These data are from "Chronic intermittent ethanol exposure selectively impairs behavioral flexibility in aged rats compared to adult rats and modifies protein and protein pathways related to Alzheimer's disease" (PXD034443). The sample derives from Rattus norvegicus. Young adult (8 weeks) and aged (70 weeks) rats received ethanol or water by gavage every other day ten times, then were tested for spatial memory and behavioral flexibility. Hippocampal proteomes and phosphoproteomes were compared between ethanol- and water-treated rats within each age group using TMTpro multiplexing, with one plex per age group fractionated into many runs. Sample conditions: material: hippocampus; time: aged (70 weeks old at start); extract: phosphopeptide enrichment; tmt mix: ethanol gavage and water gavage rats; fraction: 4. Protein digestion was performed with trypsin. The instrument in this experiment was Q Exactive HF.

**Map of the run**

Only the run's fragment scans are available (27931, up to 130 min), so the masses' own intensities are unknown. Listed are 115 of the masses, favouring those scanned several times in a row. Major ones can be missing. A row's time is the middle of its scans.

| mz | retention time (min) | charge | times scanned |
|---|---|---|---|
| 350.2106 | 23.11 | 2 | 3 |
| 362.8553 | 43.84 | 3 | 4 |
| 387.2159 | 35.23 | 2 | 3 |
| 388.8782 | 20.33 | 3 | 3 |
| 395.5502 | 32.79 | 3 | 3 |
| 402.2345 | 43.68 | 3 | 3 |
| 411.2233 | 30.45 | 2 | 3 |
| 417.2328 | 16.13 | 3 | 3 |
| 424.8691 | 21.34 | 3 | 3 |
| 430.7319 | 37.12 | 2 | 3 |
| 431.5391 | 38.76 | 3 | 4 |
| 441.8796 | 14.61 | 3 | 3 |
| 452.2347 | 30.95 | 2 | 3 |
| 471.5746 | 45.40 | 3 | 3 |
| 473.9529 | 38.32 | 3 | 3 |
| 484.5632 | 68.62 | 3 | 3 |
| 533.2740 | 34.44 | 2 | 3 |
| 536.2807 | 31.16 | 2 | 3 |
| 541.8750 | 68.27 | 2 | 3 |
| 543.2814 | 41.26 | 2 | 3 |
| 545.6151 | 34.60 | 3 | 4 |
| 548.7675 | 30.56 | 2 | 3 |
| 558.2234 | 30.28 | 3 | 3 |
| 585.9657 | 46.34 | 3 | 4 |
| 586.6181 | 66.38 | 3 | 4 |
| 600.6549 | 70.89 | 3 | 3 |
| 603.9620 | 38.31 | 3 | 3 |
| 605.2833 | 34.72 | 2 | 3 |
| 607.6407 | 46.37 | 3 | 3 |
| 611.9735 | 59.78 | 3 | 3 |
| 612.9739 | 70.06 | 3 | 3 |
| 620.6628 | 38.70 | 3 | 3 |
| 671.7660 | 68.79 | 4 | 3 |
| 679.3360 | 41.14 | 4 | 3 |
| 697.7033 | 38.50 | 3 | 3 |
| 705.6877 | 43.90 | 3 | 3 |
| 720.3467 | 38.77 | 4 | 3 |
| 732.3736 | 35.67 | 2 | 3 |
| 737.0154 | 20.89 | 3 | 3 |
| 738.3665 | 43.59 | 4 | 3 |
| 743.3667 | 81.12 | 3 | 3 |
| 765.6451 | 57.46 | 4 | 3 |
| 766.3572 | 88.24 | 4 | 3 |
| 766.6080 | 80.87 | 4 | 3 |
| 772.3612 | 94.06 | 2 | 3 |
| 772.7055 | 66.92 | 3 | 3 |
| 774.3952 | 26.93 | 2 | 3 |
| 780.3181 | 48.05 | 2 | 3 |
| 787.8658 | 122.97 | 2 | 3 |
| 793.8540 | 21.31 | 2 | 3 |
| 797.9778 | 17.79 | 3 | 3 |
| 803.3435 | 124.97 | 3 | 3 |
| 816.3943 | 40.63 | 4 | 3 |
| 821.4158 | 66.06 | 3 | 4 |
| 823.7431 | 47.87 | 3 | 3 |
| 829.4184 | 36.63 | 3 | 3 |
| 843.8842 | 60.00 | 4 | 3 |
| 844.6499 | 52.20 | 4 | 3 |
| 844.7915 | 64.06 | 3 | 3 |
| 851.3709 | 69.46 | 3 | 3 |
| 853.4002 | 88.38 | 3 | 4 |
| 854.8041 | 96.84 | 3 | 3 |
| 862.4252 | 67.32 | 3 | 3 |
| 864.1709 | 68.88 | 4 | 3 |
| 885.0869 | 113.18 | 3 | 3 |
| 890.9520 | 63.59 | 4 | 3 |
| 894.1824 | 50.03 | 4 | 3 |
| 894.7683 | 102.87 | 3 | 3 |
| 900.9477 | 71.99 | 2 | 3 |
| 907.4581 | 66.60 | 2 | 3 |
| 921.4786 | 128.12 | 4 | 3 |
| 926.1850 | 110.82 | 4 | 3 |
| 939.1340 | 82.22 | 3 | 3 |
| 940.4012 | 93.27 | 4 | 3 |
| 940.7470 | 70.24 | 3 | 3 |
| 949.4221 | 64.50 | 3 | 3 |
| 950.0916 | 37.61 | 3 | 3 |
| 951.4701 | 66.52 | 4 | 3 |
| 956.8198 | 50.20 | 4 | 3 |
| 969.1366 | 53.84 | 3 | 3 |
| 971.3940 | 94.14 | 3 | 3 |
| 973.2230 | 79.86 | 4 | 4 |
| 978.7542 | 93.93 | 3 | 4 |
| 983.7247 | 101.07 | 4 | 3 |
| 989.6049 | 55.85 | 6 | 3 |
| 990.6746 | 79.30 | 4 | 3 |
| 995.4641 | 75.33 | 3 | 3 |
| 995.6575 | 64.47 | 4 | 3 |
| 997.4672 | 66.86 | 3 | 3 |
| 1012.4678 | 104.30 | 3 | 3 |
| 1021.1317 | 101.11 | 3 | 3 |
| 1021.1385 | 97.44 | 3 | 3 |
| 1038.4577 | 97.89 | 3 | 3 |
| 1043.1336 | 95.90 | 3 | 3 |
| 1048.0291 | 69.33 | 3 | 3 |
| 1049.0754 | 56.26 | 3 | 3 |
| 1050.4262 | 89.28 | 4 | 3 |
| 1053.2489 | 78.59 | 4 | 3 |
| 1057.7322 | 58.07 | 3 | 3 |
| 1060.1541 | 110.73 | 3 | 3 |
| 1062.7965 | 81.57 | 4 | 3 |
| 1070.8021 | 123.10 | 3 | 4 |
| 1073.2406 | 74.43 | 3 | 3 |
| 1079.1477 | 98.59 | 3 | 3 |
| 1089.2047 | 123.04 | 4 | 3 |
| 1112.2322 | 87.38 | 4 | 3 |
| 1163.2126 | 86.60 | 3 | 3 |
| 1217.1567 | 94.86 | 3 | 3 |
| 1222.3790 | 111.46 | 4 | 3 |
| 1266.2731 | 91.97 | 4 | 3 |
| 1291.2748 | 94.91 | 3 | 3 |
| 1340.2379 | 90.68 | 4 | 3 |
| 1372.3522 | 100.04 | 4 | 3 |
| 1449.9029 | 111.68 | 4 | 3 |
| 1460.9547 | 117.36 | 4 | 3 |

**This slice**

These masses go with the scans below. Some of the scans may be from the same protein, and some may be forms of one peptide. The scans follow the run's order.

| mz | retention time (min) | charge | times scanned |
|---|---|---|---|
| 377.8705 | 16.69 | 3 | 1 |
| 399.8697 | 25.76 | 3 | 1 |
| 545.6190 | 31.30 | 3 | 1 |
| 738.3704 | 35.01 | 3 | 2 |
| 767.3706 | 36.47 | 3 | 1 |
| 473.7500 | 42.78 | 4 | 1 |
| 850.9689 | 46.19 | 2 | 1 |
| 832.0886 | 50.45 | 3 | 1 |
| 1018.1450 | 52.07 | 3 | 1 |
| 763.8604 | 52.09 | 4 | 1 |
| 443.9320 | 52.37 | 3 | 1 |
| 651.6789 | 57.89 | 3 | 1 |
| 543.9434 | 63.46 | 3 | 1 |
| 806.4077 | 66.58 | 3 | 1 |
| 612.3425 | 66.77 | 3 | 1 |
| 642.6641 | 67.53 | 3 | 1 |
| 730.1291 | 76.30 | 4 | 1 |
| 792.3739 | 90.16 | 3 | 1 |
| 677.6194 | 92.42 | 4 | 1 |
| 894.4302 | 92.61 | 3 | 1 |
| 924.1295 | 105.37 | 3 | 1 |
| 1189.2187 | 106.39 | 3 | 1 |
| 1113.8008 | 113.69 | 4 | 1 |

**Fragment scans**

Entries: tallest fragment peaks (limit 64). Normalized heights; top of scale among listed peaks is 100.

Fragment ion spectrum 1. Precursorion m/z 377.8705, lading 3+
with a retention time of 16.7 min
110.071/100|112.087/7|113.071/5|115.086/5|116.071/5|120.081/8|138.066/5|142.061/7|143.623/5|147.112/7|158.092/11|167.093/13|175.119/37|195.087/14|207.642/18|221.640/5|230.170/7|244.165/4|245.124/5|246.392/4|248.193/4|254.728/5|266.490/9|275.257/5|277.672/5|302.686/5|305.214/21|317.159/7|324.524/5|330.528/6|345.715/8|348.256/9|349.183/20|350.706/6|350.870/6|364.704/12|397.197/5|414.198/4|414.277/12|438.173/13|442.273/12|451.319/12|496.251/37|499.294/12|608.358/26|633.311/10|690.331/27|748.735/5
Annotation: y1 +R = 175.119; y3 +SS = 349.183; y4 +F = 496.251; y5 +H = 633.311; y5++ = 317.159; y6 +G = 690.331; b1 +[TMTpro]-H = 442.273; b1++ = 221.640; b2 +G = 499.294; y1-NH3 = 158.092; y2-NH3 = 245.124; a1 = 414.277; a3 = 608.358; internal-GH-CO = 167.093; internal-GH = 195.087; H immonium = 110.071; R-NH3 immonium = 112.087; F immonium = 120.081; tag ion = 305.214
Ranked matches: {"[TMTpro]-HGHFSSR": "98%"}
From: Unconventional myosin-Id (Myo1d, Q63357)

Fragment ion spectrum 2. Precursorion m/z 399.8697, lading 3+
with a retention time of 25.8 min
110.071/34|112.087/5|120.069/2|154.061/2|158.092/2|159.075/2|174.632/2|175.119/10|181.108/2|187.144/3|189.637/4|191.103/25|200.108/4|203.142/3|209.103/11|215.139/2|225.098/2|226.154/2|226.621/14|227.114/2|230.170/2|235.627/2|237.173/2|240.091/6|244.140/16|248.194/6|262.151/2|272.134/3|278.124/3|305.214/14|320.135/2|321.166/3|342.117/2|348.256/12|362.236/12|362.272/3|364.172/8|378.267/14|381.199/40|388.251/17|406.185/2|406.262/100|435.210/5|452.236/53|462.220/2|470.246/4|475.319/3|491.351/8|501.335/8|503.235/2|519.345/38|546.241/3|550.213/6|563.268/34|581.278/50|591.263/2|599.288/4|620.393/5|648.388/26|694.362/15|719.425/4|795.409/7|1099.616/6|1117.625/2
Annotation: y1 +R = 175.119; y2 +S[Phospho] = 342.117; y3++ +H = 240.091; y4 +A = 550.213; b1 +[TMTpro]-T = 406.262; b2 +I = 519.345; b3 +E = 648.388; b4 +A = 719.425; y1-NH3 = 158.092; y2-H3PO4 = 244.140; y3-H3PO4 = 381.199; y3-H3PO4++ = 191.103; y4-H3PO4 = 452.236; y4-H3PO4++ = 226.621; y5-H3PO4 = 581.278; y6-H3PO4 = 694.362; b2-H2O = 501.335; b6-H2O++ = 503.235; a1 = 378.267; a2 = 491.351; a3 = 620.393; internal-AH-CO = 181.108; internal-AH = 209.103; H immonium = 110.071; R-NH3 immonium = 112.087; tag ion = 305.214
Ranked matches: {"[TMTpro]-TIEAHS[Phospho]R": "99%"}
From: Dihydropyrimidinase-related protein 2 (Dpysl2, A0A8I6ANE0)

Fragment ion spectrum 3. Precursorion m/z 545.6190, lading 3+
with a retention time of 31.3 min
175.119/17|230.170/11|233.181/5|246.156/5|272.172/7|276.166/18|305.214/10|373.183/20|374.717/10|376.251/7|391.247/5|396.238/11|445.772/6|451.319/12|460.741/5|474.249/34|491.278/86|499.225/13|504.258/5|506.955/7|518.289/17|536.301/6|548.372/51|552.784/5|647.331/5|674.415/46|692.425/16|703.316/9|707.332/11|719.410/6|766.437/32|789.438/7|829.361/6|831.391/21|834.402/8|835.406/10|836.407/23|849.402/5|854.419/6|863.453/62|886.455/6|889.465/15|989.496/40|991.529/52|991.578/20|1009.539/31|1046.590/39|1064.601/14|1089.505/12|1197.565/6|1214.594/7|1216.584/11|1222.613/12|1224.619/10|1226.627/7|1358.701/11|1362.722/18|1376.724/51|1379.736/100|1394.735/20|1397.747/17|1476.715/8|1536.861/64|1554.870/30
Annotation: y1 +K[TMTpro] = 451.319; y2 +P = 548.372; b1 +[TMTpro]-A = 376.251; b2 +D = 491.278; b4++ +TR = 374.717; b5 +D = 863.453; b6++ +G = 460.741; y4-H3PO4 = 674.415; y5-H3PO4 = 789.438; y7-H3PO4 = 1046.590; b7-H3PO4 = 989.496; internal-DTR = 373.183; tag ion = 305.214
Ranked matches: {"[TMTpro]-ADTRDGS[Phospho]PK[TMTpro]": "99%"}
From: CDC42 effector protein (Rho GTPase binding) 4 (Predicted), isoform CRA_a (Cdc42ep4, A0A8I5Y758)

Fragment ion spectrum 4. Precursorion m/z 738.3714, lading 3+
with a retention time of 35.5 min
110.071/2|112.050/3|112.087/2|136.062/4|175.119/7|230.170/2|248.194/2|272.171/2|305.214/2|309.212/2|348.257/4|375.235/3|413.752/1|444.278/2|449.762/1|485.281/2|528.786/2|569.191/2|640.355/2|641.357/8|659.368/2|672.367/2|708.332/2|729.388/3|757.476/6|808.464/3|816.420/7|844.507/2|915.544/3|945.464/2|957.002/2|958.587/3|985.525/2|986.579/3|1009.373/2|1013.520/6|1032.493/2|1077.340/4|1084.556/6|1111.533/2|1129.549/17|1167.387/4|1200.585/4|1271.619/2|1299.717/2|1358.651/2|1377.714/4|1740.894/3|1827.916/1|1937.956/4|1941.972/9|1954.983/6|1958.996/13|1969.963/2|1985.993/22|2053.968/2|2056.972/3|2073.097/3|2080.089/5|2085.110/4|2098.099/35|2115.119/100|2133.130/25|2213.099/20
Annotation: y1 +R = 175.119; y3 +SL = 375.235; y6 +PAE = 672.367; y7 +G = 729.388; y8 +S = 816.420; y9 +E = 945.464; y10 +S = 1032.493; y11 +P = 1129.549; y12 +A = 1200.585; y13 +A = 1271.619; y14 +S = 1358.651; b2++ +[TMTpro]-RR = 309.212; b6 = 1013.520; b7 +A = 1084.556; y11-H2O = 1111.533; b4-H3PO4 = 757.476; b5-H3PO4 = 844.507; b6-H3PO4 = 915.544; b7-H3PO4 = 986.579; b10-H3PO4 = 1299.717; b15-H3PO4 = 1740.894; b16-H3PO4 = 1827.916; a6 = 985.525; precursor = 2213.099; R-NH3 immonium = 112.087; tag ion = 305.214
Ranked matches: {"[TMTpro]-RRAS[Phospho]SAAPSESGPAESLR": "95%"}
From: Pantothenate kinase 2 (Pank2, F1LT70)

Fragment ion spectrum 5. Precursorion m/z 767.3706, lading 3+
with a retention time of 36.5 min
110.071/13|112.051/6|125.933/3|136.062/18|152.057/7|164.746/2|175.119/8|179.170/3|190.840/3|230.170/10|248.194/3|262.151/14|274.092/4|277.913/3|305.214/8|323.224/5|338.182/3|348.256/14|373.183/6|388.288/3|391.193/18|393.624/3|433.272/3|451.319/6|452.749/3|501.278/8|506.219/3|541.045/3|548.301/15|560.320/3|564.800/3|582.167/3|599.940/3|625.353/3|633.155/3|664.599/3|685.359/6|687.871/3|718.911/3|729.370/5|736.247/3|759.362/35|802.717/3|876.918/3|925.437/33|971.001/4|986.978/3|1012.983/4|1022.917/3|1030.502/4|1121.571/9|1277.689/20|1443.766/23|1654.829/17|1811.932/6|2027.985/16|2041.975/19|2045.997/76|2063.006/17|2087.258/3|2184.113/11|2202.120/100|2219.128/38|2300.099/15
Annotation: y1 +R = 175.119; y2 +S = 262.151; y3 +E = 391.193; y4 +N[Deamidated] = 506.219; y7 +PGV = 759.362; b1 +[TMTpro]-Q = 433.272; b2 +D = 548.301; b3 +H = 685.359; b5 +C[Carbamidomethyl]K[TMTpro] = 1277.689; b6++ +P = 687.871; y3-H2O = 373.183; y9-H3PO4 = 925.437; y12-H3PO4 = 1654.829; b7-H3PO4 = 1443.766; b11-H3PO4 = 1811.932; b12-H3PO4++ = 971.001; precursor = 2300.099; H immonium = 110.071; tag ion = 305.214
Ranked matches: {"[TMTpro]-QDHC[Carbamidomethyl]K[TMTpro]PS[Phospho]PGVN[Deamidated]ESR": "90%"}
From: N-terminal EF-hand calcium-binding protein 2 (Necab2, F1LQY6)

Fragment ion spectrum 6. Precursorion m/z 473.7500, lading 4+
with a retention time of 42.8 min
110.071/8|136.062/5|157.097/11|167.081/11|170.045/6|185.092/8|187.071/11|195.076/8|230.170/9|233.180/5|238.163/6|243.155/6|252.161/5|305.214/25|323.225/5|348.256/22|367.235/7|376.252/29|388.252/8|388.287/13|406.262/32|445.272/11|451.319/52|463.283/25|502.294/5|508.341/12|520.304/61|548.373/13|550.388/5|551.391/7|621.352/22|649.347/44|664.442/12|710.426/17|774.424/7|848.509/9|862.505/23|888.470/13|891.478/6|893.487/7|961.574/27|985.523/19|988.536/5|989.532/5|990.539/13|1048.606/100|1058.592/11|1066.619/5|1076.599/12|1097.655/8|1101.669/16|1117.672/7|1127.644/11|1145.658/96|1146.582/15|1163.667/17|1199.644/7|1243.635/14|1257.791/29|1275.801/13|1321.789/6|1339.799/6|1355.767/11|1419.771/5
Annotation: y1 +K[TMTpro] = 451.319; y3 +GR = 664.442; y7 = 1146.582; y8 +P = 1243.635; b1 +[TMTpro]-A = 376.252; b2 +S = 463.283; b3 +G = 520.304; b4 +E = 649.347; y4-H3PO4++ = 367.235; y5-H3PO4 = 862.505; y6-H3PO4 = 961.574; y7-H3PO4 = 1048.606; y8-H3PO4 = 1145.658; b2-H2O = 445.272; b3-H2O = 502.294; a1 = 348.256; a4 = 621.352; internal-PS-CO = 157.097; internal-PS-H2O = 167.081; internal-PS = 185.092; internal-GE = 187.071; tag ion = 305.214
Ranked matches: {"[TMTpro]-ASGEPSVES[Phospho]GRK[TMTpro]": "99%"}
From: Dihydropyrimidinase-related protein 2 (Dpysl2, A0A8I6ANE0)

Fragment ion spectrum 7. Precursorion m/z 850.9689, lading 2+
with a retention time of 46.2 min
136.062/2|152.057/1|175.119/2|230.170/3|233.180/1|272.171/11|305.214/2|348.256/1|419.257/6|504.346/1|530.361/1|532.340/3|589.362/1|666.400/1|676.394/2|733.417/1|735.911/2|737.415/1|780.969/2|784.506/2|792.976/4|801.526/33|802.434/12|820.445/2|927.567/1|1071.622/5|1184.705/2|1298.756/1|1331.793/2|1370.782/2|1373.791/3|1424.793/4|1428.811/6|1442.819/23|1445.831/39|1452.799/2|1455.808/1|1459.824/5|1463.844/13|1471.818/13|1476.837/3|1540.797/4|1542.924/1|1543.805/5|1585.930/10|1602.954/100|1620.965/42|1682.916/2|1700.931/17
Annotation: y1 +R = 175.119; y2 +P = 272.171; y4 +PK[TMTpro] = 801.526; b1 +[TMTpro]-N = 419.257; b2 +L = 532.340; b3 +G = 589.362; b4 +S = 676.394; b5 +G = 733.417; y4-NH3 = 784.506; y6-H3PO4 = 927.567; y8-H3PO4 = 1071.622; y9-H3PO4 = 1184.705; b6-H3PO4 = 802.434; b8-H3PO4 = 1331.793; b8-H3PO4++ = 666.400; a2 = 504.346; precursor = 1700.931; tag ion = 305.214
Ranked matches: {"[TMTpro]-NLGSGS[Phospho]PK[TMTpro]PR": "99%"}
From: Dihydropyrimidinase-related protein 2 (Dpysl2, A0A8I6ANE0)

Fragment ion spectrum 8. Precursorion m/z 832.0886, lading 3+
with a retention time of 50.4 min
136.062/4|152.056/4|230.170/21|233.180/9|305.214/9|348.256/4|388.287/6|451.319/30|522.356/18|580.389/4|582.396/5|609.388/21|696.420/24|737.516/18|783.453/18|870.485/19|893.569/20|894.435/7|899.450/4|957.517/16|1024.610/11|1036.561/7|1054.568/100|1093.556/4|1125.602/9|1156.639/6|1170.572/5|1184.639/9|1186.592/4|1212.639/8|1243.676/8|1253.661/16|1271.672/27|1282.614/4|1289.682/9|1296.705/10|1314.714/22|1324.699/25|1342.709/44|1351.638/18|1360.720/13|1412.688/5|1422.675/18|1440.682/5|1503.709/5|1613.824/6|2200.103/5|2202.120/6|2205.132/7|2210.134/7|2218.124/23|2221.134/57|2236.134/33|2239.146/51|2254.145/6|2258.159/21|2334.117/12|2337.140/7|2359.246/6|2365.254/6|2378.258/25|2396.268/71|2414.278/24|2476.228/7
Annotation: y1 +K[TMTpro] = 451.319; y2 +A = 522.356; y3 +S = 609.388; y4 +S = 696.420; y5 +S = 783.453; y6 +S = 870.485; y7 +S = 957.517; y8 +P = 1054.568; y9 +A = 1125.602; y10 +S = 1212.639; y12 +MC[Carbamidomethyl] = 1503.709; b1 +[TMTpro]-K[TMTpro] = 737.516; b5 = 1282.614; b7 +SA = 1440.682; y8-H2O = 1036.561; b3-H3PO4 = 893.569; b4-H3PO4 = 1024.610; b5-H3PO4 = 1184.639; b6-H3PO4 = 1271.672; b6-H2O = 1351.638; b7-H3PO4 = 1342.709; b7-H2O = 1422.675; b10-H3PO4 = 1613.824; a7 = 1412.688; tag ion = 305.214
Ranked matches: {"[TMTpro]-K[TMTpro]SS[Phospho]MC[Carbamidomethyl]SAPSSSSSAK[TMTpro]": "80%", "[TMTpro]-K[TMTpro]S[Phospho]SMC[Carbamidomethyl]SAPSSSSSAK[TMTpro]": "20%"}
The site of the modification is ambiguous.
From: MTSS I-BAR domain containing 2 (Mtss2, D4A3S6)

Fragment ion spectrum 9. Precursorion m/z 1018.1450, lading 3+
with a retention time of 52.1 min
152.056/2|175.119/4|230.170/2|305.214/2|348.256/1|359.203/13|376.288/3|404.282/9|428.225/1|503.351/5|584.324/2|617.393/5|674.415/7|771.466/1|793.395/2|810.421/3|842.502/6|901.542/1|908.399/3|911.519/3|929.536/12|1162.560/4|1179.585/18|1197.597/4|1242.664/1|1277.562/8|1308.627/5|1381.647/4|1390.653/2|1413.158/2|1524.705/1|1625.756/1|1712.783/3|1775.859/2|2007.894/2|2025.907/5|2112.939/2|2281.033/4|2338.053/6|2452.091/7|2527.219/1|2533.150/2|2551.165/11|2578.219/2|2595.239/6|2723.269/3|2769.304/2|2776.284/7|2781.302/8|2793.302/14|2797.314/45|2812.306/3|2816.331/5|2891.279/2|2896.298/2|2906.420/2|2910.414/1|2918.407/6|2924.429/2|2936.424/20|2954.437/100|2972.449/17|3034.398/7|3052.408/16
Annotation: y1 +R = 175.119; y3 +PS = 359.203; y7 = 908.399; y11 = 1277.562; b1 +[TMTpro]-V = 404.282; b2 +V = 503.351; b3 +N = 617.393; b4 +G = 674.415; b5 +P = 771.466; b6 +A = 842.502; b7 +S = 929.536; b10 +PSE = 1242.664; b15 = 1775.859; b22 = 2527.219; y4-H3PO4 = 428.225; y5-H3PO4 = 584.324; y7-H3PO4 = 810.421; y11-H3PO4 = 1179.585; y12-H3PO4 = 1308.627; y14-H3PO4 = 1524.705; y15-H3PO4 = 1625.756; y16-H3PO4 = 1712.783; y19-H3PO4 = 2025.907; y20-H3PO4 = 2112.939; y22-H3PO4 = 2281.033; y23-H3PO4 = 2338.053; y24-H3PO4 = 2452.091; y25-H3PO4 = 2551.165; b7-H2O = 911.519; a1 = 376.288; a7 = 901.542; precursor = 3052.408; tag ion = 305.214
Ranked matches: {"[TMTpro]-VVNGPASPSESTSEEPGSQPERS[Phospho]PSR": "98%"}
From: Kinase non-catalytic C-lobe domain-containing protein 1 (Kndc1, D4A8Q2)

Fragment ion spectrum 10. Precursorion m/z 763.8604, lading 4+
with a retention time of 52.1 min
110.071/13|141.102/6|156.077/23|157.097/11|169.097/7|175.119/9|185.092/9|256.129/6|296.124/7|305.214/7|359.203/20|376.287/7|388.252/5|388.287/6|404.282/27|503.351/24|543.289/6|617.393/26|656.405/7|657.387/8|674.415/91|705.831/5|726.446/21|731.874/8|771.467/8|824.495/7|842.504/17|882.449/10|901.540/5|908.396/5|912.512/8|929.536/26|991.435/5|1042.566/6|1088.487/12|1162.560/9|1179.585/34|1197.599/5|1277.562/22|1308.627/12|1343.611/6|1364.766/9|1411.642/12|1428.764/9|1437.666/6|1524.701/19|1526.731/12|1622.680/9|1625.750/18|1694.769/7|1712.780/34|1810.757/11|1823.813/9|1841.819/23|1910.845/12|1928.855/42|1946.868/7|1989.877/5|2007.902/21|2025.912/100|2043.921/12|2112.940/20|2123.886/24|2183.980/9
Same neutral mass as scan 9, at another charge and at about the same time. Shared peaks include scan 9's b4, b5, b6, b7, y1, y3, y7 and y11.
Annotation: y1 +R = 175.119; y3 +PS = 359.203; y7 = 908.396; y11 = 1277.562; y14 +SEE = 1622.680; y16 +ST = 1810.757; y19 +PSE = 2123.886; b1 +[TMTpro]-V = 404.282; b2 +V = 503.351; b3 +N = 617.393; b4 +G = 674.415; b5 +P = 771.467; b6 +A = 842.504; b7 +S = 929.536; y11-H3PO4 = 1179.585; y12-H3PO4 = 1308.627; y13-H3PO4 = 1437.666; y14-H3PO4 = 1524.701; y15-H3PO4 = 1625.750; y16-H3PO4 = 1712.780; y17-H3PO4 = 1841.819; y18-H3PO4 = 1928.855; y19-H3PO4 = 2025.912; y20-H3PO4 = 2112.940; y21-H3PO4 = 2183.980; b4-H2O = 656.405; b4-NH3 = 657.387; b6-H2O = 824.495; b7-NH3 = 912.512; a1 = 376.287; a7 = 901.540; internal-PA-CO = 141.102; internal-SP-CO = 157.097; internal-PA = 169.097; internal-SP = 185.092; internal-PAS = 256.129; tag ion = 305.214
Ranked matches: {"[TMTpro]-VVNGPASPSESTSEEPGSQPERS[Phospho]PSR": "95%"}
From: Kinase non-catalytic C-lobe domain-containing protein 1 (Kndc1, D4A8Q2)

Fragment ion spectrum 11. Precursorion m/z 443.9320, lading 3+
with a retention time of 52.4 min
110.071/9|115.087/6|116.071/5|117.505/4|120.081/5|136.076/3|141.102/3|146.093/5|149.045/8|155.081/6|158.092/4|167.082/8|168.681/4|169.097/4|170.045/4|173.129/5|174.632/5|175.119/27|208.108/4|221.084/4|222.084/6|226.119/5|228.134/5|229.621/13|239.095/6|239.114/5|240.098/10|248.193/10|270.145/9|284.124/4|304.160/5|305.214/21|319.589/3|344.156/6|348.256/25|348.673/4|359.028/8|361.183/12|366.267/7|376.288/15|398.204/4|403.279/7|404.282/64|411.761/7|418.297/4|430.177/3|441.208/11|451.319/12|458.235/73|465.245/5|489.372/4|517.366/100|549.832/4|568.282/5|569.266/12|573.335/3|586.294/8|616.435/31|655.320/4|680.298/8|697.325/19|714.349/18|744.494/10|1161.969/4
Annotation: y1 +R = 175.119; y2 +E = 304.160; y3 +G = 361.183; y4 +P = 458.235; y4++ = 229.621; y5 +Q = 586.294; y6 +Q = 714.349; b1 +[TMTpro]-V = 404.282; b2 +I = 517.366; b3 +V = 616.435; b4 +Q = 744.494; y1-NH3 = 158.092; y3-NH3 = 344.156; y4-NH3 = 441.208; y5-H2O = 568.282; y5-NH3 = 569.266; y6-NH3 = 697.325; y6-H2O++ = 348.673; y7-H2O++ = 398.204; a1 = 376.288; a2 = 489.372; internal-PG = 155.081; internal-QP = 226.119; internal-VQ = 228.134; internal-PGE = 284.124; tag ion = 305.214
Ranked matches: {"[TMTpro]-VIVQQPGER": "99%"}
From: Unconventional myosin-Id (Myo1d, Q63357)

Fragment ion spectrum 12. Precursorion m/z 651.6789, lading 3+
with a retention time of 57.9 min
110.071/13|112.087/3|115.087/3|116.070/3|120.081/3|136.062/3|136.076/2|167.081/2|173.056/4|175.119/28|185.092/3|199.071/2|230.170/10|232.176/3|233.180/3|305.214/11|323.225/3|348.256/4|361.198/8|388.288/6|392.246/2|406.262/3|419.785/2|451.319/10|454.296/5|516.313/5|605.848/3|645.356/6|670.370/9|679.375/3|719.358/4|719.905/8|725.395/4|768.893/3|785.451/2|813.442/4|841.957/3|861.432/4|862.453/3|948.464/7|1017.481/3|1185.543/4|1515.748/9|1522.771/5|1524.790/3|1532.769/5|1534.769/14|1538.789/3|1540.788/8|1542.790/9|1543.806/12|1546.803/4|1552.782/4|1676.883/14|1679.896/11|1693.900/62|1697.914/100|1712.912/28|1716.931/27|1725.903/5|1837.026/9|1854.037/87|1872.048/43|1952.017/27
Annotation: y1 +R = 175.119; y4 +VLE = 516.313; y5 +E = 645.356; y7 +SE = 861.432; y8 +S = 948.464; b1 +[TMTpro]-T = 406.262; b2++ +K[TMTpro] = 419.785; b7++ = 719.358; b8++ +V = 768.893; y9-H3PO4 = 1017.481; y10-H3PO4++ = 725.395; b3-H3PO4++ = 454.296; b6-H3PO4++ = 605.848; b7-H3PO4++ = 670.370; b8-H3PO4++ = 719.905; R-NH3 immonium = 112.087; tag ion = 305.214
Ranked matches: {"[TMTpro]-TK[TMTpro]S[Phospho]SSEEVLER": "90%"}
From: Sodium/hydrogen exchanger (Slc9a7, A0ABK0LXD6)

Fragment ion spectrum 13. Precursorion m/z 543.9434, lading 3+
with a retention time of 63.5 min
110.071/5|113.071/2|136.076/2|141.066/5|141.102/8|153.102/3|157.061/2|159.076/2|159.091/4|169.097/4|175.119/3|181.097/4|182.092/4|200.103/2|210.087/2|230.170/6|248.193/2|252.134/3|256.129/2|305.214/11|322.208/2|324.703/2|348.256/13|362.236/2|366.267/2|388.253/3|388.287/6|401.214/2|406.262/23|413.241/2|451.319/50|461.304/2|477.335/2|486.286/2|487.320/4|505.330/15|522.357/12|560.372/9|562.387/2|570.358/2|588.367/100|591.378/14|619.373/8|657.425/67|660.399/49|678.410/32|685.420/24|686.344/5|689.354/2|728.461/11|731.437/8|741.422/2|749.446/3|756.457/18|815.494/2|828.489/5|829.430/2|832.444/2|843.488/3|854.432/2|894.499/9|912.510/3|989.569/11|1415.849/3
Annotation: y1 +K[TMTpro] = 451.319; y2 +A = 522.357; y3 +S[Phospho] = 689.354; b1 +[TMTpro]-T = 406.262; b2 +V = 505.330; b3 +T[Phospho] = 686.344; b5 +PA = 854.432; y3-H3PO4 = 591.378; y4-H3PO4 = 678.410; y5-H3PO4 = 749.446; b2-H2O = 487.320; b3-H3PO4 = 588.367; b4-H3PO4 = 685.420; b5-H3PO4 = 756.457; b6-H3PO4 = 843.488; a2 = 477.335; internal-AS-H2O = 141.066; internal-PA-CO = 141.102; internal-AS = 159.076; internal-PA = 169.097; internal-PAS = 256.129; tag ion = 305.214
Ranked matches: {"[TMTpro]-TVT[Phospho]PASS[Phospho]AK[TMTpro]": "99%"}
From: Dihydropyrimidinase-related protein 2 (Dpysl2, A0A8I6ANE0)

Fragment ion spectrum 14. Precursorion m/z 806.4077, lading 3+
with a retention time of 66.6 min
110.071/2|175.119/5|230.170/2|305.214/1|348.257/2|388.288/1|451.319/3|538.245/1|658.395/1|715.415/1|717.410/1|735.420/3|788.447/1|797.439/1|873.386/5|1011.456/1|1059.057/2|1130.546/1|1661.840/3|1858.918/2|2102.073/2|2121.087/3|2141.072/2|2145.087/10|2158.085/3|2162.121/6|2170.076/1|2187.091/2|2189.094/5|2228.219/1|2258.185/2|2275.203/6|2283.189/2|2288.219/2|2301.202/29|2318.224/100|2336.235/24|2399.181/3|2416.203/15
Annotation: y1 +R = 175.119; y7 = 873.386; y14 = 1661.840; y16-H3PO4 = 1858.918; b3-H3PO4 = 658.395; b16-H3PO4 = 2145.087; tag ion = 305.214
Ranked matches: {"[TMTpro]-RQS[Phospho]FTSLALRPQSPC[Carbamidomethyl]ER": "75%", "[TMTpro]-RQSFTS[Phospho]LALRPQSPC[Carbamidomethyl]ER": "5%", "something unlisted": "20%"}
The site of the modification is ambiguous.
From: Isoform 3 of Ankyrin-3 (Ank3, O70511-3) (or a close relative)

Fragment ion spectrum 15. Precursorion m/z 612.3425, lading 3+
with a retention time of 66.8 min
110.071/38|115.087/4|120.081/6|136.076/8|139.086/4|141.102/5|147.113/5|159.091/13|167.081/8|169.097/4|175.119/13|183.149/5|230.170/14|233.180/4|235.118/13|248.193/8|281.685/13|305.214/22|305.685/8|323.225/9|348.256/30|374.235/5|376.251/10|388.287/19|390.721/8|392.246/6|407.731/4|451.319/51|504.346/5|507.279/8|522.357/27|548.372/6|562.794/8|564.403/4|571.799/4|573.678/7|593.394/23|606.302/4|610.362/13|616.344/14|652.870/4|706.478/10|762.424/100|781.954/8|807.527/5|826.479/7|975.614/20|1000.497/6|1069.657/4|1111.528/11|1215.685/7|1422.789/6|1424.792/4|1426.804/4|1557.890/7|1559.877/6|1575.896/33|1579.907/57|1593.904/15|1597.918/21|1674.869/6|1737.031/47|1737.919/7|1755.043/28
Annotation: y1 +K[TMTpro] = 451.319; y2 +A = 522.357; y3 +A = 593.394; y4 +I = 706.478; y5 +T = 807.527; y7 +PA = 975.614; b2++ +[TMTpro]-TR = 281.685; y2-H2O = 504.346; b4-H3PO4 = 762.424; b7-H2O = 1111.528; b9-H3PO4 = 1215.685; tag ion = 305.214
Ranked matches: {"[TMTpro]-TRMS[Phospho]PATIAAK[TMTpro]": "98%"}
From: MTSS I-BAR domain containing 2 (Mtss2, D4A3S6)

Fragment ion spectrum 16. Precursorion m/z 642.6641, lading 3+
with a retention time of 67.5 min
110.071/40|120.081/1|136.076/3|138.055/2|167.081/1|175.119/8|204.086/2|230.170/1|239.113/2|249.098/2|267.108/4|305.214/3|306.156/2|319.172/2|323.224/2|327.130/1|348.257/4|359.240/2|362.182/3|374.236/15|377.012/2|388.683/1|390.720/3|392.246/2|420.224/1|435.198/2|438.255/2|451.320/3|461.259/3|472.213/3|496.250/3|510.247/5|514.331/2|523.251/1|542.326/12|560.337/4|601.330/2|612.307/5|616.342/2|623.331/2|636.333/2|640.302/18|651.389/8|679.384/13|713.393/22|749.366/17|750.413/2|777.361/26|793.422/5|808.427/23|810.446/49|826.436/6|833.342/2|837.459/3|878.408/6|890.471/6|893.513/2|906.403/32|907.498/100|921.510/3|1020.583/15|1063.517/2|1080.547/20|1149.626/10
Annotation: y1 +R = 175.119; y3 +AL = 359.240; y5 +QE = 616.342; y6 +P = 713.393; y7 +P = 810.446; y8 +P = 907.498; y9 +L = 1020.583; y10 +E = 1149.626; b1 +[TMTpro]-S[Phospho] = 472.213; b3 +PA = 640.302; b4 +H = 777.361; b5 +E = 906.403; b6++ +L = 510.247; y7-NH3 = 793.422; y8-NH3 = 890.471; b3-H3PO4 = 542.326; b4-H3PO4 = 679.384; b5-H3PO4 = 808.427; b6-H3PO4 = 921.510; b6-H3PO4++ = 461.259; a3 = 612.307; a4 = 749.366; a5 = 878.408; internal-HE-CO = 239.113; internal-HE-H2O = 249.098; internal-HE = 267.108; internal-PAH = 306.156; internal-PPPQ = 420.224; internal-PAHE = 435.198; internal-PPQEA = 523.251; internal-PPQEAL = 636.333; H immonium = 110.071; tag ion = 305.214
Ranked matches: {"[TMTpro]-S[Phospho]PAHELPPPQEALR": "99%"}
From: SLIT-ROBO Rho GTPase-activating protein 2 (Srgap2, B5DEJ1)

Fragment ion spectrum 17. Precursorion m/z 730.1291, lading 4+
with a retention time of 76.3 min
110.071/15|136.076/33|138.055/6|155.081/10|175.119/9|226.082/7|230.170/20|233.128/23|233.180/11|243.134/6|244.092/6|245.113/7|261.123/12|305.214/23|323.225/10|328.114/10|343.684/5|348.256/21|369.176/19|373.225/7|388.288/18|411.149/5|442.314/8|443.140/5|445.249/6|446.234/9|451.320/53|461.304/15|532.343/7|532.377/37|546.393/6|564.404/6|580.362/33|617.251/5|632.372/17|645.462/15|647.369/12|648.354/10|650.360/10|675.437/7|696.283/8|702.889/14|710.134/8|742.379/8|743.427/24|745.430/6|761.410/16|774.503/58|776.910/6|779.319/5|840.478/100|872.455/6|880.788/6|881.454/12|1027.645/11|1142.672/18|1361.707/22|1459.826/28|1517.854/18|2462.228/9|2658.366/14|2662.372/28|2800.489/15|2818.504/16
Annotation: y1 +K[TMTpro] = 451.320; y2 +E = 580.362; y3 +Y = 743.427; y4 +P = 840.478; b2 +VK[TMTpro] = 532.377; b3 +I = 645.462; b4 +E = 774.503; b7 +PGV = 1027.645; b8 +D = 1142.672; b12-H2O++ = 776.910; internal-DPD = 328.114; internal-PGVD = 369.176; internal-DPDD = 443.140; internal-K[TMTpro]IE = 675.437; Y immonium = 136.076; tag ion = 305.214
Ranked matches: {"VK[TMTpro]IEPGVDPDDTYNETPYEK[TMTpro]": "90%"}
From: Aminopeptidase B (Rnpep, O09175)

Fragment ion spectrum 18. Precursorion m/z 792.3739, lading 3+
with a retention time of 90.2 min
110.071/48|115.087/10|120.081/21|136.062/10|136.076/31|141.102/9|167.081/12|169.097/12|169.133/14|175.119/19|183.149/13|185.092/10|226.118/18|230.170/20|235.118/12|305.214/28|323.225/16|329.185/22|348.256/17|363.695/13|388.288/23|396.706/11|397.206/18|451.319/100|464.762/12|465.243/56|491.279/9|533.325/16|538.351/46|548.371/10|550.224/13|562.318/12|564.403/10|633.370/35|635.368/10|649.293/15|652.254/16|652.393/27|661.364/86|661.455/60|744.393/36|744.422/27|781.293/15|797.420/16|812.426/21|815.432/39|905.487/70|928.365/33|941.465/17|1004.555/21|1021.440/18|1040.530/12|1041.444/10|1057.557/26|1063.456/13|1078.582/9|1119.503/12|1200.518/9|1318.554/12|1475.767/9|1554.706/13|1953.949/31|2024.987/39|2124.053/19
Annotation: y1 +R = 175.119; y5 = 652.254; y6 +E = 781.293; y7 +F = 928.365; y8 +I = 1041.444; y10 +YN = 1318.554; b3++ +[TMTpro]-THN = 329.185; b4 +S = 744.393; b5 +A = 815.432; b6++ +L = 464.762; b7 +E = 1057.557; b4-H2O++ = 363.695; b5-H2O = 797.420; b7-NH3 = 1040.530; H immonium = 110.071; F immonium = 120.081; Y immonium = 136.076; tag ion = 305.214
Ranked matches: {"[TMTpro]-THNSALEYNIFEGMEC[Carbamidomethyl]R": "99%"}
From: Dihydropyrimidinase-related protein 2 (Dpysl2, A0A8I6ANE0)

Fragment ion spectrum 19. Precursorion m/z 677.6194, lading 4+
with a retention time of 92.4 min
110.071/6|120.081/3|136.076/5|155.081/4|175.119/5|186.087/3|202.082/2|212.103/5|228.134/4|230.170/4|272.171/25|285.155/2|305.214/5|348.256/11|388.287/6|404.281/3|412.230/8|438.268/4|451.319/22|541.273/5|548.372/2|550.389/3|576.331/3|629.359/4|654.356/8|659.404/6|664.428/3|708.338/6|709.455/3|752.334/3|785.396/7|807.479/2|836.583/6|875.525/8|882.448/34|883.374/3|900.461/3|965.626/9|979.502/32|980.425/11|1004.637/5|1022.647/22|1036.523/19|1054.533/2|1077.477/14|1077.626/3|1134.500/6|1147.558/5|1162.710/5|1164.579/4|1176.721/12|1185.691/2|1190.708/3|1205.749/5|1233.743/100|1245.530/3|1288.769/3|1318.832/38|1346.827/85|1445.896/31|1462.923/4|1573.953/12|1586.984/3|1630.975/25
Annotation: y1 +R = 175.119; y2 +P = 272.171; y6 = 752.334; y7 +M = 883.374; y8 +P = 980.425; y9 +P = 1077.477; y10 +G = 1134.500; b1 +[TMTpro]-V = 404.281; b2 +K[TMTpro] = 836.583; b3 +E = 965.626; b4 +G = 1022.647; b6 +PG = 1176.721; b7 +G = 1233.743; b8 +I = 1346.827; b9 +V = 1445.896; b10 +Q = 1573.953; b11 +G = 1630.975; y4-H3PO4 = 412.230; y5-H3PO4 = 541.273; y6-H3PO4 = 654.356; y7-H3PO4 = 785.396; y8-H3PO4 = 882.448; y9-H3PO4 = 979.502; y10-H3PO4 = 1036.523; y11-H3PO4 = 1164.579; y11-NH3 = 1245.530; b4-H2O = 1004.637; b11-NH3++ = 807.479; a7 = 1205.749; a8 = 1318.832; internal-GP = 155.081; internal-QG = 186.087; internal-GPG = 212.103; internal-VQ = 228.134; internal-VQG = 285.155; tag ion = 305.214
Ranked matches: {"[TMTpro]-VK[TMTpro]EGPGGIVQGPPMLEAS[Phospho]PR": "99%"}
From: CDC42 effector protein (Rho GTPase binding) 4 (Predicted), isoform CRA_a (Cdc42ep4, A0A8I5Y758)

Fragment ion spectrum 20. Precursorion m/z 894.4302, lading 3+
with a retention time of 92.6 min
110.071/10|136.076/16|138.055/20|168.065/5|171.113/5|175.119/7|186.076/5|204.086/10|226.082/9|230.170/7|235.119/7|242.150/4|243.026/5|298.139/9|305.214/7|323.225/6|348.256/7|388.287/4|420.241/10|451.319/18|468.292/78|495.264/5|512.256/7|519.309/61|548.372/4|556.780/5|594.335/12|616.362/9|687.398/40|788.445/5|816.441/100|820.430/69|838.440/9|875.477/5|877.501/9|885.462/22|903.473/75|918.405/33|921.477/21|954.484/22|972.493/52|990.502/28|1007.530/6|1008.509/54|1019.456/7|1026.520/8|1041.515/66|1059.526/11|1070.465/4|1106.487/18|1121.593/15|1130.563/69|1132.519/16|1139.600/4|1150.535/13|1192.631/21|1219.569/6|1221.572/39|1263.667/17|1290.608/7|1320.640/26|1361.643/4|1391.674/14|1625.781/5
Annotation: y1 +R = 175.119; y4 +PPV = 468.292; y8 = 918.405; y9 +T = 1019.456; y10 +S = 1106.487; y11 +I = 1219.569; y12 +A = 1290.608; y13 +A = 1361.643; b1 +[TMTpro]-D = 420.241; b2 +V = 519.309; b3 +P = 616.362; b4 +A = 687.398; b5 +E = 816.441; b6 +S = 903.473; b7 +S = 990.502; b8 +C[Carbamidomethyl] = 1150.535; b9 +A = 1221.572; b10 +V = 1320.640; b11 +A = 1391.674; y6-H3PO4 = 594.335; y8-H3PO4 = 820.430; y9-H3PO4 = 921.477; y10-H3PO4 = 1008.509; y11-H3PO4 = 1121.593; y12-H3PO4 = 1192.631; y13-H3PO4 = 1263.667; b6-H2O = 885.462; b7-H2O = 972.493; b8-H2O = 1132.519; a5 = 788.445; a6 = 875.477; internal-AV = 171.113; internal-AVA = 242.150; internal-PAE = 298.139; tag ion = 305.214
Ranked matches: {"[TMTpro]-DVPAESSC[Carbamidomethyl]AVAAISTPEGS[Phospho]PPVR": "99%"}
From: Isoform 2 of [F-actin]-monooxygenase MICAL2 (Mical2, D4A1F2-2)

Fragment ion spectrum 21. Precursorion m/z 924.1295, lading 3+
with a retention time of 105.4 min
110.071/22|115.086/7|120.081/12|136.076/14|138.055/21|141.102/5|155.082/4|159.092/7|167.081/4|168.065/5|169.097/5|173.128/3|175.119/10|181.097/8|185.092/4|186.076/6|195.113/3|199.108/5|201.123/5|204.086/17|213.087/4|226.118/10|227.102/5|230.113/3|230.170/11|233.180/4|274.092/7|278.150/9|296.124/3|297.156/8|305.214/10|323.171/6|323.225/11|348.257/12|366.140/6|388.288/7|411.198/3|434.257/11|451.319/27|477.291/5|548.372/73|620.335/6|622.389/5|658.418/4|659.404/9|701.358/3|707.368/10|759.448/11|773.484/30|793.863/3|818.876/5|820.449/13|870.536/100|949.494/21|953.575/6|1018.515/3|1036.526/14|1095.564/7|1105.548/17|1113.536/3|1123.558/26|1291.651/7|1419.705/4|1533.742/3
Annotation: y1 +K[TMTpro] = 451.319; y2 +P = 548.372; y4 +PQ = 773.484; y5 +P = 870.536; b1 +[TMTpro]-E = 434.257; b2 +W = 620.335; b3 +S = 707.368; b4 +L = 820.449; b5 +E = 949.494; b6 +S = 1036.526; b7 +S = 1123.558; b9 +PA = 1291.651; b10 +Q = 1419.705; b11 +N = 1533.742; y3-H2O = 658.418; y3-NH3 = 659.404; y6-H3PO4 = 953.575; y6-H3PO4++ = 477.291; b6-H2O = 1018.515; b7-H2O = 1105.548; a7 = 1095.564; internal-PA-CO = 141.102; internal-SP-H2O = 167.081; internal-PA = 169.097; internal-SL-CO = 173.128; internal-SP = 185.092; internal-PP = 195.113; internal-SL = 201.123; internal-PQ = 226.118; internal-PAQ = 297.156; internal-PPQ = 323.171; internal-PAQN = 411.198; W immonium = 159.092; tag ion = 305.214
Ranked matches: {"[TMTpro]-EWSLESSPAQNWT[Phospho]PPQPK[TMTpro]": "99%"}
From: ADP-ribosylation factor GTPase-activating protein 1 (Arfgap1, Q62848)

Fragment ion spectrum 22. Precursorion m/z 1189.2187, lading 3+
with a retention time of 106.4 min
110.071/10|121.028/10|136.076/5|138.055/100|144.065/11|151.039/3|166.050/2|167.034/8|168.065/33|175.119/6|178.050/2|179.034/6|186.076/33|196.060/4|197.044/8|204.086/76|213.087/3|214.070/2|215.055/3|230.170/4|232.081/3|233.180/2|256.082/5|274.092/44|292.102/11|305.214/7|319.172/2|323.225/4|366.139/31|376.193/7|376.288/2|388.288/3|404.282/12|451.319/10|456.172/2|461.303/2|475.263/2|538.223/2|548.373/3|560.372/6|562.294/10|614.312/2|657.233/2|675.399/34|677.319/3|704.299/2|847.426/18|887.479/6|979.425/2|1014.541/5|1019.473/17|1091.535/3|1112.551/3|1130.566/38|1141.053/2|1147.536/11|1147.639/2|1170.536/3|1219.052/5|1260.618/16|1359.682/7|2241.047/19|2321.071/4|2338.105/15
Annotation: y1 +R = 175.119; y3 +GS = 319.172; y4 +G = 376.193; y5 +V = 475.263; y6 +S = 562.294; y7 +D = 677.319; y9 +GL = 847.426; y11 +GD = 1019.473; y12 +Q = 1147.536; y13 +L = 1260.618; y14 +V = 1359.682; b1 +[TMTpro]-V = 404.282; b2 +G = 461.303; b3 +V = 560.372; b4 +D = 675.399; b6 +PD = 887.479; b8 +QD = 1130.566; y22-H3PO4 = 2241.047; y23-H3PO4 = 2338.105; b8-H2O = 1112.551; a1 = 376.288; internal-DPDQ = 456.172; internal-PPNND = 538.223; tag ion = 305.214
Ranked matches: {"[TMTpro]-VGVDPDQDPPPNNDS[Phospho]FQVLQGDGLDSVGGSR": "99%"}
From: Sodium/hydrogen exchanger (Slc9a7, A0ABK0LXD6)

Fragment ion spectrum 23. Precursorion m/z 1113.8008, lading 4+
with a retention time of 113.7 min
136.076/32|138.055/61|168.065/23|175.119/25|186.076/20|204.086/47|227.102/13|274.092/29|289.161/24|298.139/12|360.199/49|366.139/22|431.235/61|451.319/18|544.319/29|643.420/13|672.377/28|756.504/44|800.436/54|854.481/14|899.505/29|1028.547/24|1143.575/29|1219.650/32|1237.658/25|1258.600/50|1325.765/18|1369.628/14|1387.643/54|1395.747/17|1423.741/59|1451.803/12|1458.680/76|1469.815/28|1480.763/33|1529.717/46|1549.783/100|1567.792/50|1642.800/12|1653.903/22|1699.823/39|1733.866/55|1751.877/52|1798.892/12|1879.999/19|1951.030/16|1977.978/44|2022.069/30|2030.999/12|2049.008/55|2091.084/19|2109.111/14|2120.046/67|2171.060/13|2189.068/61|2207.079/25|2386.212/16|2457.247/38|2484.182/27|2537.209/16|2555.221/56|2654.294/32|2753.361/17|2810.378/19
Annotation: y1 +R = 175.119; y2 +N = 289.161; y3 +A = 360.199; y4 +A = 431.235; y5 +L = 544.319; y6 +Q = 672.377; y7 +Q = 800.436; y8 +V = 899.505; y9 +E = 1028.547; y10 +D = 1143.575; y11 +D = 1258.600; y12 +E = 1387.643; y13 +A = 1458.680; y14 +A = 1529.717; y15 +L = 1642.800; y16 +G = 1699.823; y17 +V = 1798.892; b4 = 854.481; b8 = 1237.658; b9 +W = 1423.741; b10 +G = 1480.763; b11 +S = 1567.792; b13 +PS = 1751.877; b15 +PE = 1977.978; b16 +A = 2049.008; b17 +A = 2120.046; b18 +S = 2207.079; b21 +YGG = 2484.182; b22 +A = 2555.221; b23 +V = 2654.294; b24 +V = 2753.361; b25 +G = 2810.378; y12-H2O = 1369.628; b3-H3PO4 = 643.420; b4-H3PO4 = 756.504; b8-H2O = 1219.650; b9-H3PO4 = 1325.765; b11-H3PO4 = 1469.815; b11-H2O = 1549.783; b13-H3PO4 = 1653.903; b13-H2O = 1733.866; b15-H3PO4 = 1879.999; b16-H3PO4 = 1951.030; b16-H2O = 2030.999; b17-H3PO4 = 2022.069; b18-H3PO4 = 2109.111; b18-H2O = 2189.068; b21-H3PO4 = 2386.212; b22-H3PO4 = 2457.247; b22-H2O = 2537.209; a9 = 1395.747; internal-PE = 227.102; internal-PEA = 298.139; Y immonium = 136.076
Ranked matches: {"[TMTpro]-RLS[Phospho]LPNTAWGSPSPEAASYGGAVVGLAAEDDEVQQLAANR": "98%"}
From: MTSS I-BAR domain containing 2 (Mtss2, D4A3S6)

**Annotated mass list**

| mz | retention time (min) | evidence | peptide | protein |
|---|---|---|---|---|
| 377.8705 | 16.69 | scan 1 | [TMTpro]-HGHFSSR | Myo1d |
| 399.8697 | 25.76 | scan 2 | [TMTpro]-TIEAHS[Phospho]R | Dpysl2 |
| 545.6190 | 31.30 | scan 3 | [TMTpro]-ADTRDGS[Phospho]PK[TMTpro] | Cdc42ep4 |
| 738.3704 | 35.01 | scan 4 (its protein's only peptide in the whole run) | [TMTpro]-RRAS[Phospho]SAAPSESGPAESLR | Pank2 (rests on one peptide) |
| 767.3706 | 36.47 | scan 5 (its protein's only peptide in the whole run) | [TMTpro]-QDHC[Carbamidomethyl]K[TMTpro]PS[Phospho]PGVN[Deamidated]ESR | Necab2 (rests on one peptide) |
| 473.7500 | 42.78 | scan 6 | [TMTpro]-ASGEPSVES[Phospho]GRK[TMTpro] | Dpysl2 |
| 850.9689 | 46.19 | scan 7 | [TMTpro]-NLGSGS[Phospho]PK[TMTpro]PR | Dpysl2 |
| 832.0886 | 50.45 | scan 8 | [TMTpro]-K[TMTpro]SS[Phospho]MC[Carbamidomethyl]SAPSSSSSAK[TMTpro] (site uncertain) | Mtss2 |
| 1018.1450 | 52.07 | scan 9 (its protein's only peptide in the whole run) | [TMTpro]-VVNGPASPSESTSEEPGSQPERS[Phospho]PSR | Kndc1 (rests on one peptide) |
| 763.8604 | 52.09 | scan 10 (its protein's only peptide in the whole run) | [TMTpro]-VVNGPASPSESTSEEPGSQPERS[Phospho]PSR | Kndc1 (rests on one peptide) |
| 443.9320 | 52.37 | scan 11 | [TMTpro]-VIVQQPGER | Myo1d |
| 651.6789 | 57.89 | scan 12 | [TMTpro]-TK[TMTpro]S[Phospho]SSEEVLER | Slc9a7 |
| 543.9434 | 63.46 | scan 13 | [TMTpro]-TVT[Phospho]PASS[Phospho]AK[TMTpro] | Dpysl2 |
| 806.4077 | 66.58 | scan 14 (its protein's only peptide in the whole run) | [TMTpro]-RQS[Phospho]FTSLALRPQSPC[Carbamidomethyl]ER (site uncertain) | Ank3 (or a close relative) (rests on one peptide) |
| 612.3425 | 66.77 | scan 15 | [TMTpro]-TRMS[Phospho]PATIAAK[TMTpro] | Mtss2 |
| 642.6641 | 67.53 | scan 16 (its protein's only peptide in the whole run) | [TMTpro]-S[Phospho]PAHELPPPQEALR | Srgap2 (rests on one peptide) |
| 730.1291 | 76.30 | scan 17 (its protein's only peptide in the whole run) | VK[TMTpro]IEPGVDPDDTYNETPYEK[TMTpro] | Rnpep (rests on one peptide) |
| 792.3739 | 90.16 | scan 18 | [TMTpro]-THNSALEYNIFEGMEC[Carbamidomethyl]R | Dpysl2 |
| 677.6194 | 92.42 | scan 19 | [TMTpro]-VK[TMTpro]EGPGGIVQGPPMLEAS[Phospho]PR | Cdc42ep4 |
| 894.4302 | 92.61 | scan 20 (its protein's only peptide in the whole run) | [TMTpro]-DVPAESSC[Carbamidomethyl]AVAAISTPEGS[Phospho]PPVR | Mical2 (rests on one peptide) |
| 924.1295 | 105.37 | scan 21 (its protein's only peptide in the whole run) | [TMTpro]-EWSLESSPAQNWT[Phospho]PPQPK[TMTpro] | Arfgap1 (rests on one peptide) |
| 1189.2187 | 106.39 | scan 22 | [TMTpro]-VGVDPDQDPPPNNDS[Phospho]FQVLQGDGLDSVGGSR | Slc9a7 |
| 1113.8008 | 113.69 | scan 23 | [TMTpro]-RLS[Phospho]LPNTAWGSPSPEAASYGGAVVGLAAEDDEVQQLAANR | Mtss2 |

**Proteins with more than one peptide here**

- Scans 1 and 11: 2 peptides of Unconventional myosin-Id (Myo1d, Q63357). These scans cover residues 191-199 and 482-488 of its 1006 residues.
- Scans 2, 6, 7, 13 and 18: 5 peptides of Dihydropyrimidinase-related protein 2 (Dpysl2, A0A8I6ANE0). These scans cover residues 22-31, 85-96, 158-164, 525-541 and 613-621 of its 673 residues.
- Scans 3 and 19: 2 peptides of CDC42 effector protein (Rho GTPase binding) 4 (Predicted), isoform CRA_a (Cdc42ep4, A0A8I5Y758). These scans cover residues 145-153 and 236-255 of its 350 residues.
- Scans 8, 15 and 23: 3 peptides of MTSS I-BAR domain containing 2 (Mtss2, D4A3S6). These scans cover residues 272-286, 423-433 and 635-674 of its 750 residues.
- Scans 12 and 22: 2 peptides of Sodium/hydrogen exchanger (Slc9a7, A0ABK0LXD6). These scans cover residues 561-591 and 693-703 of its 727 residues.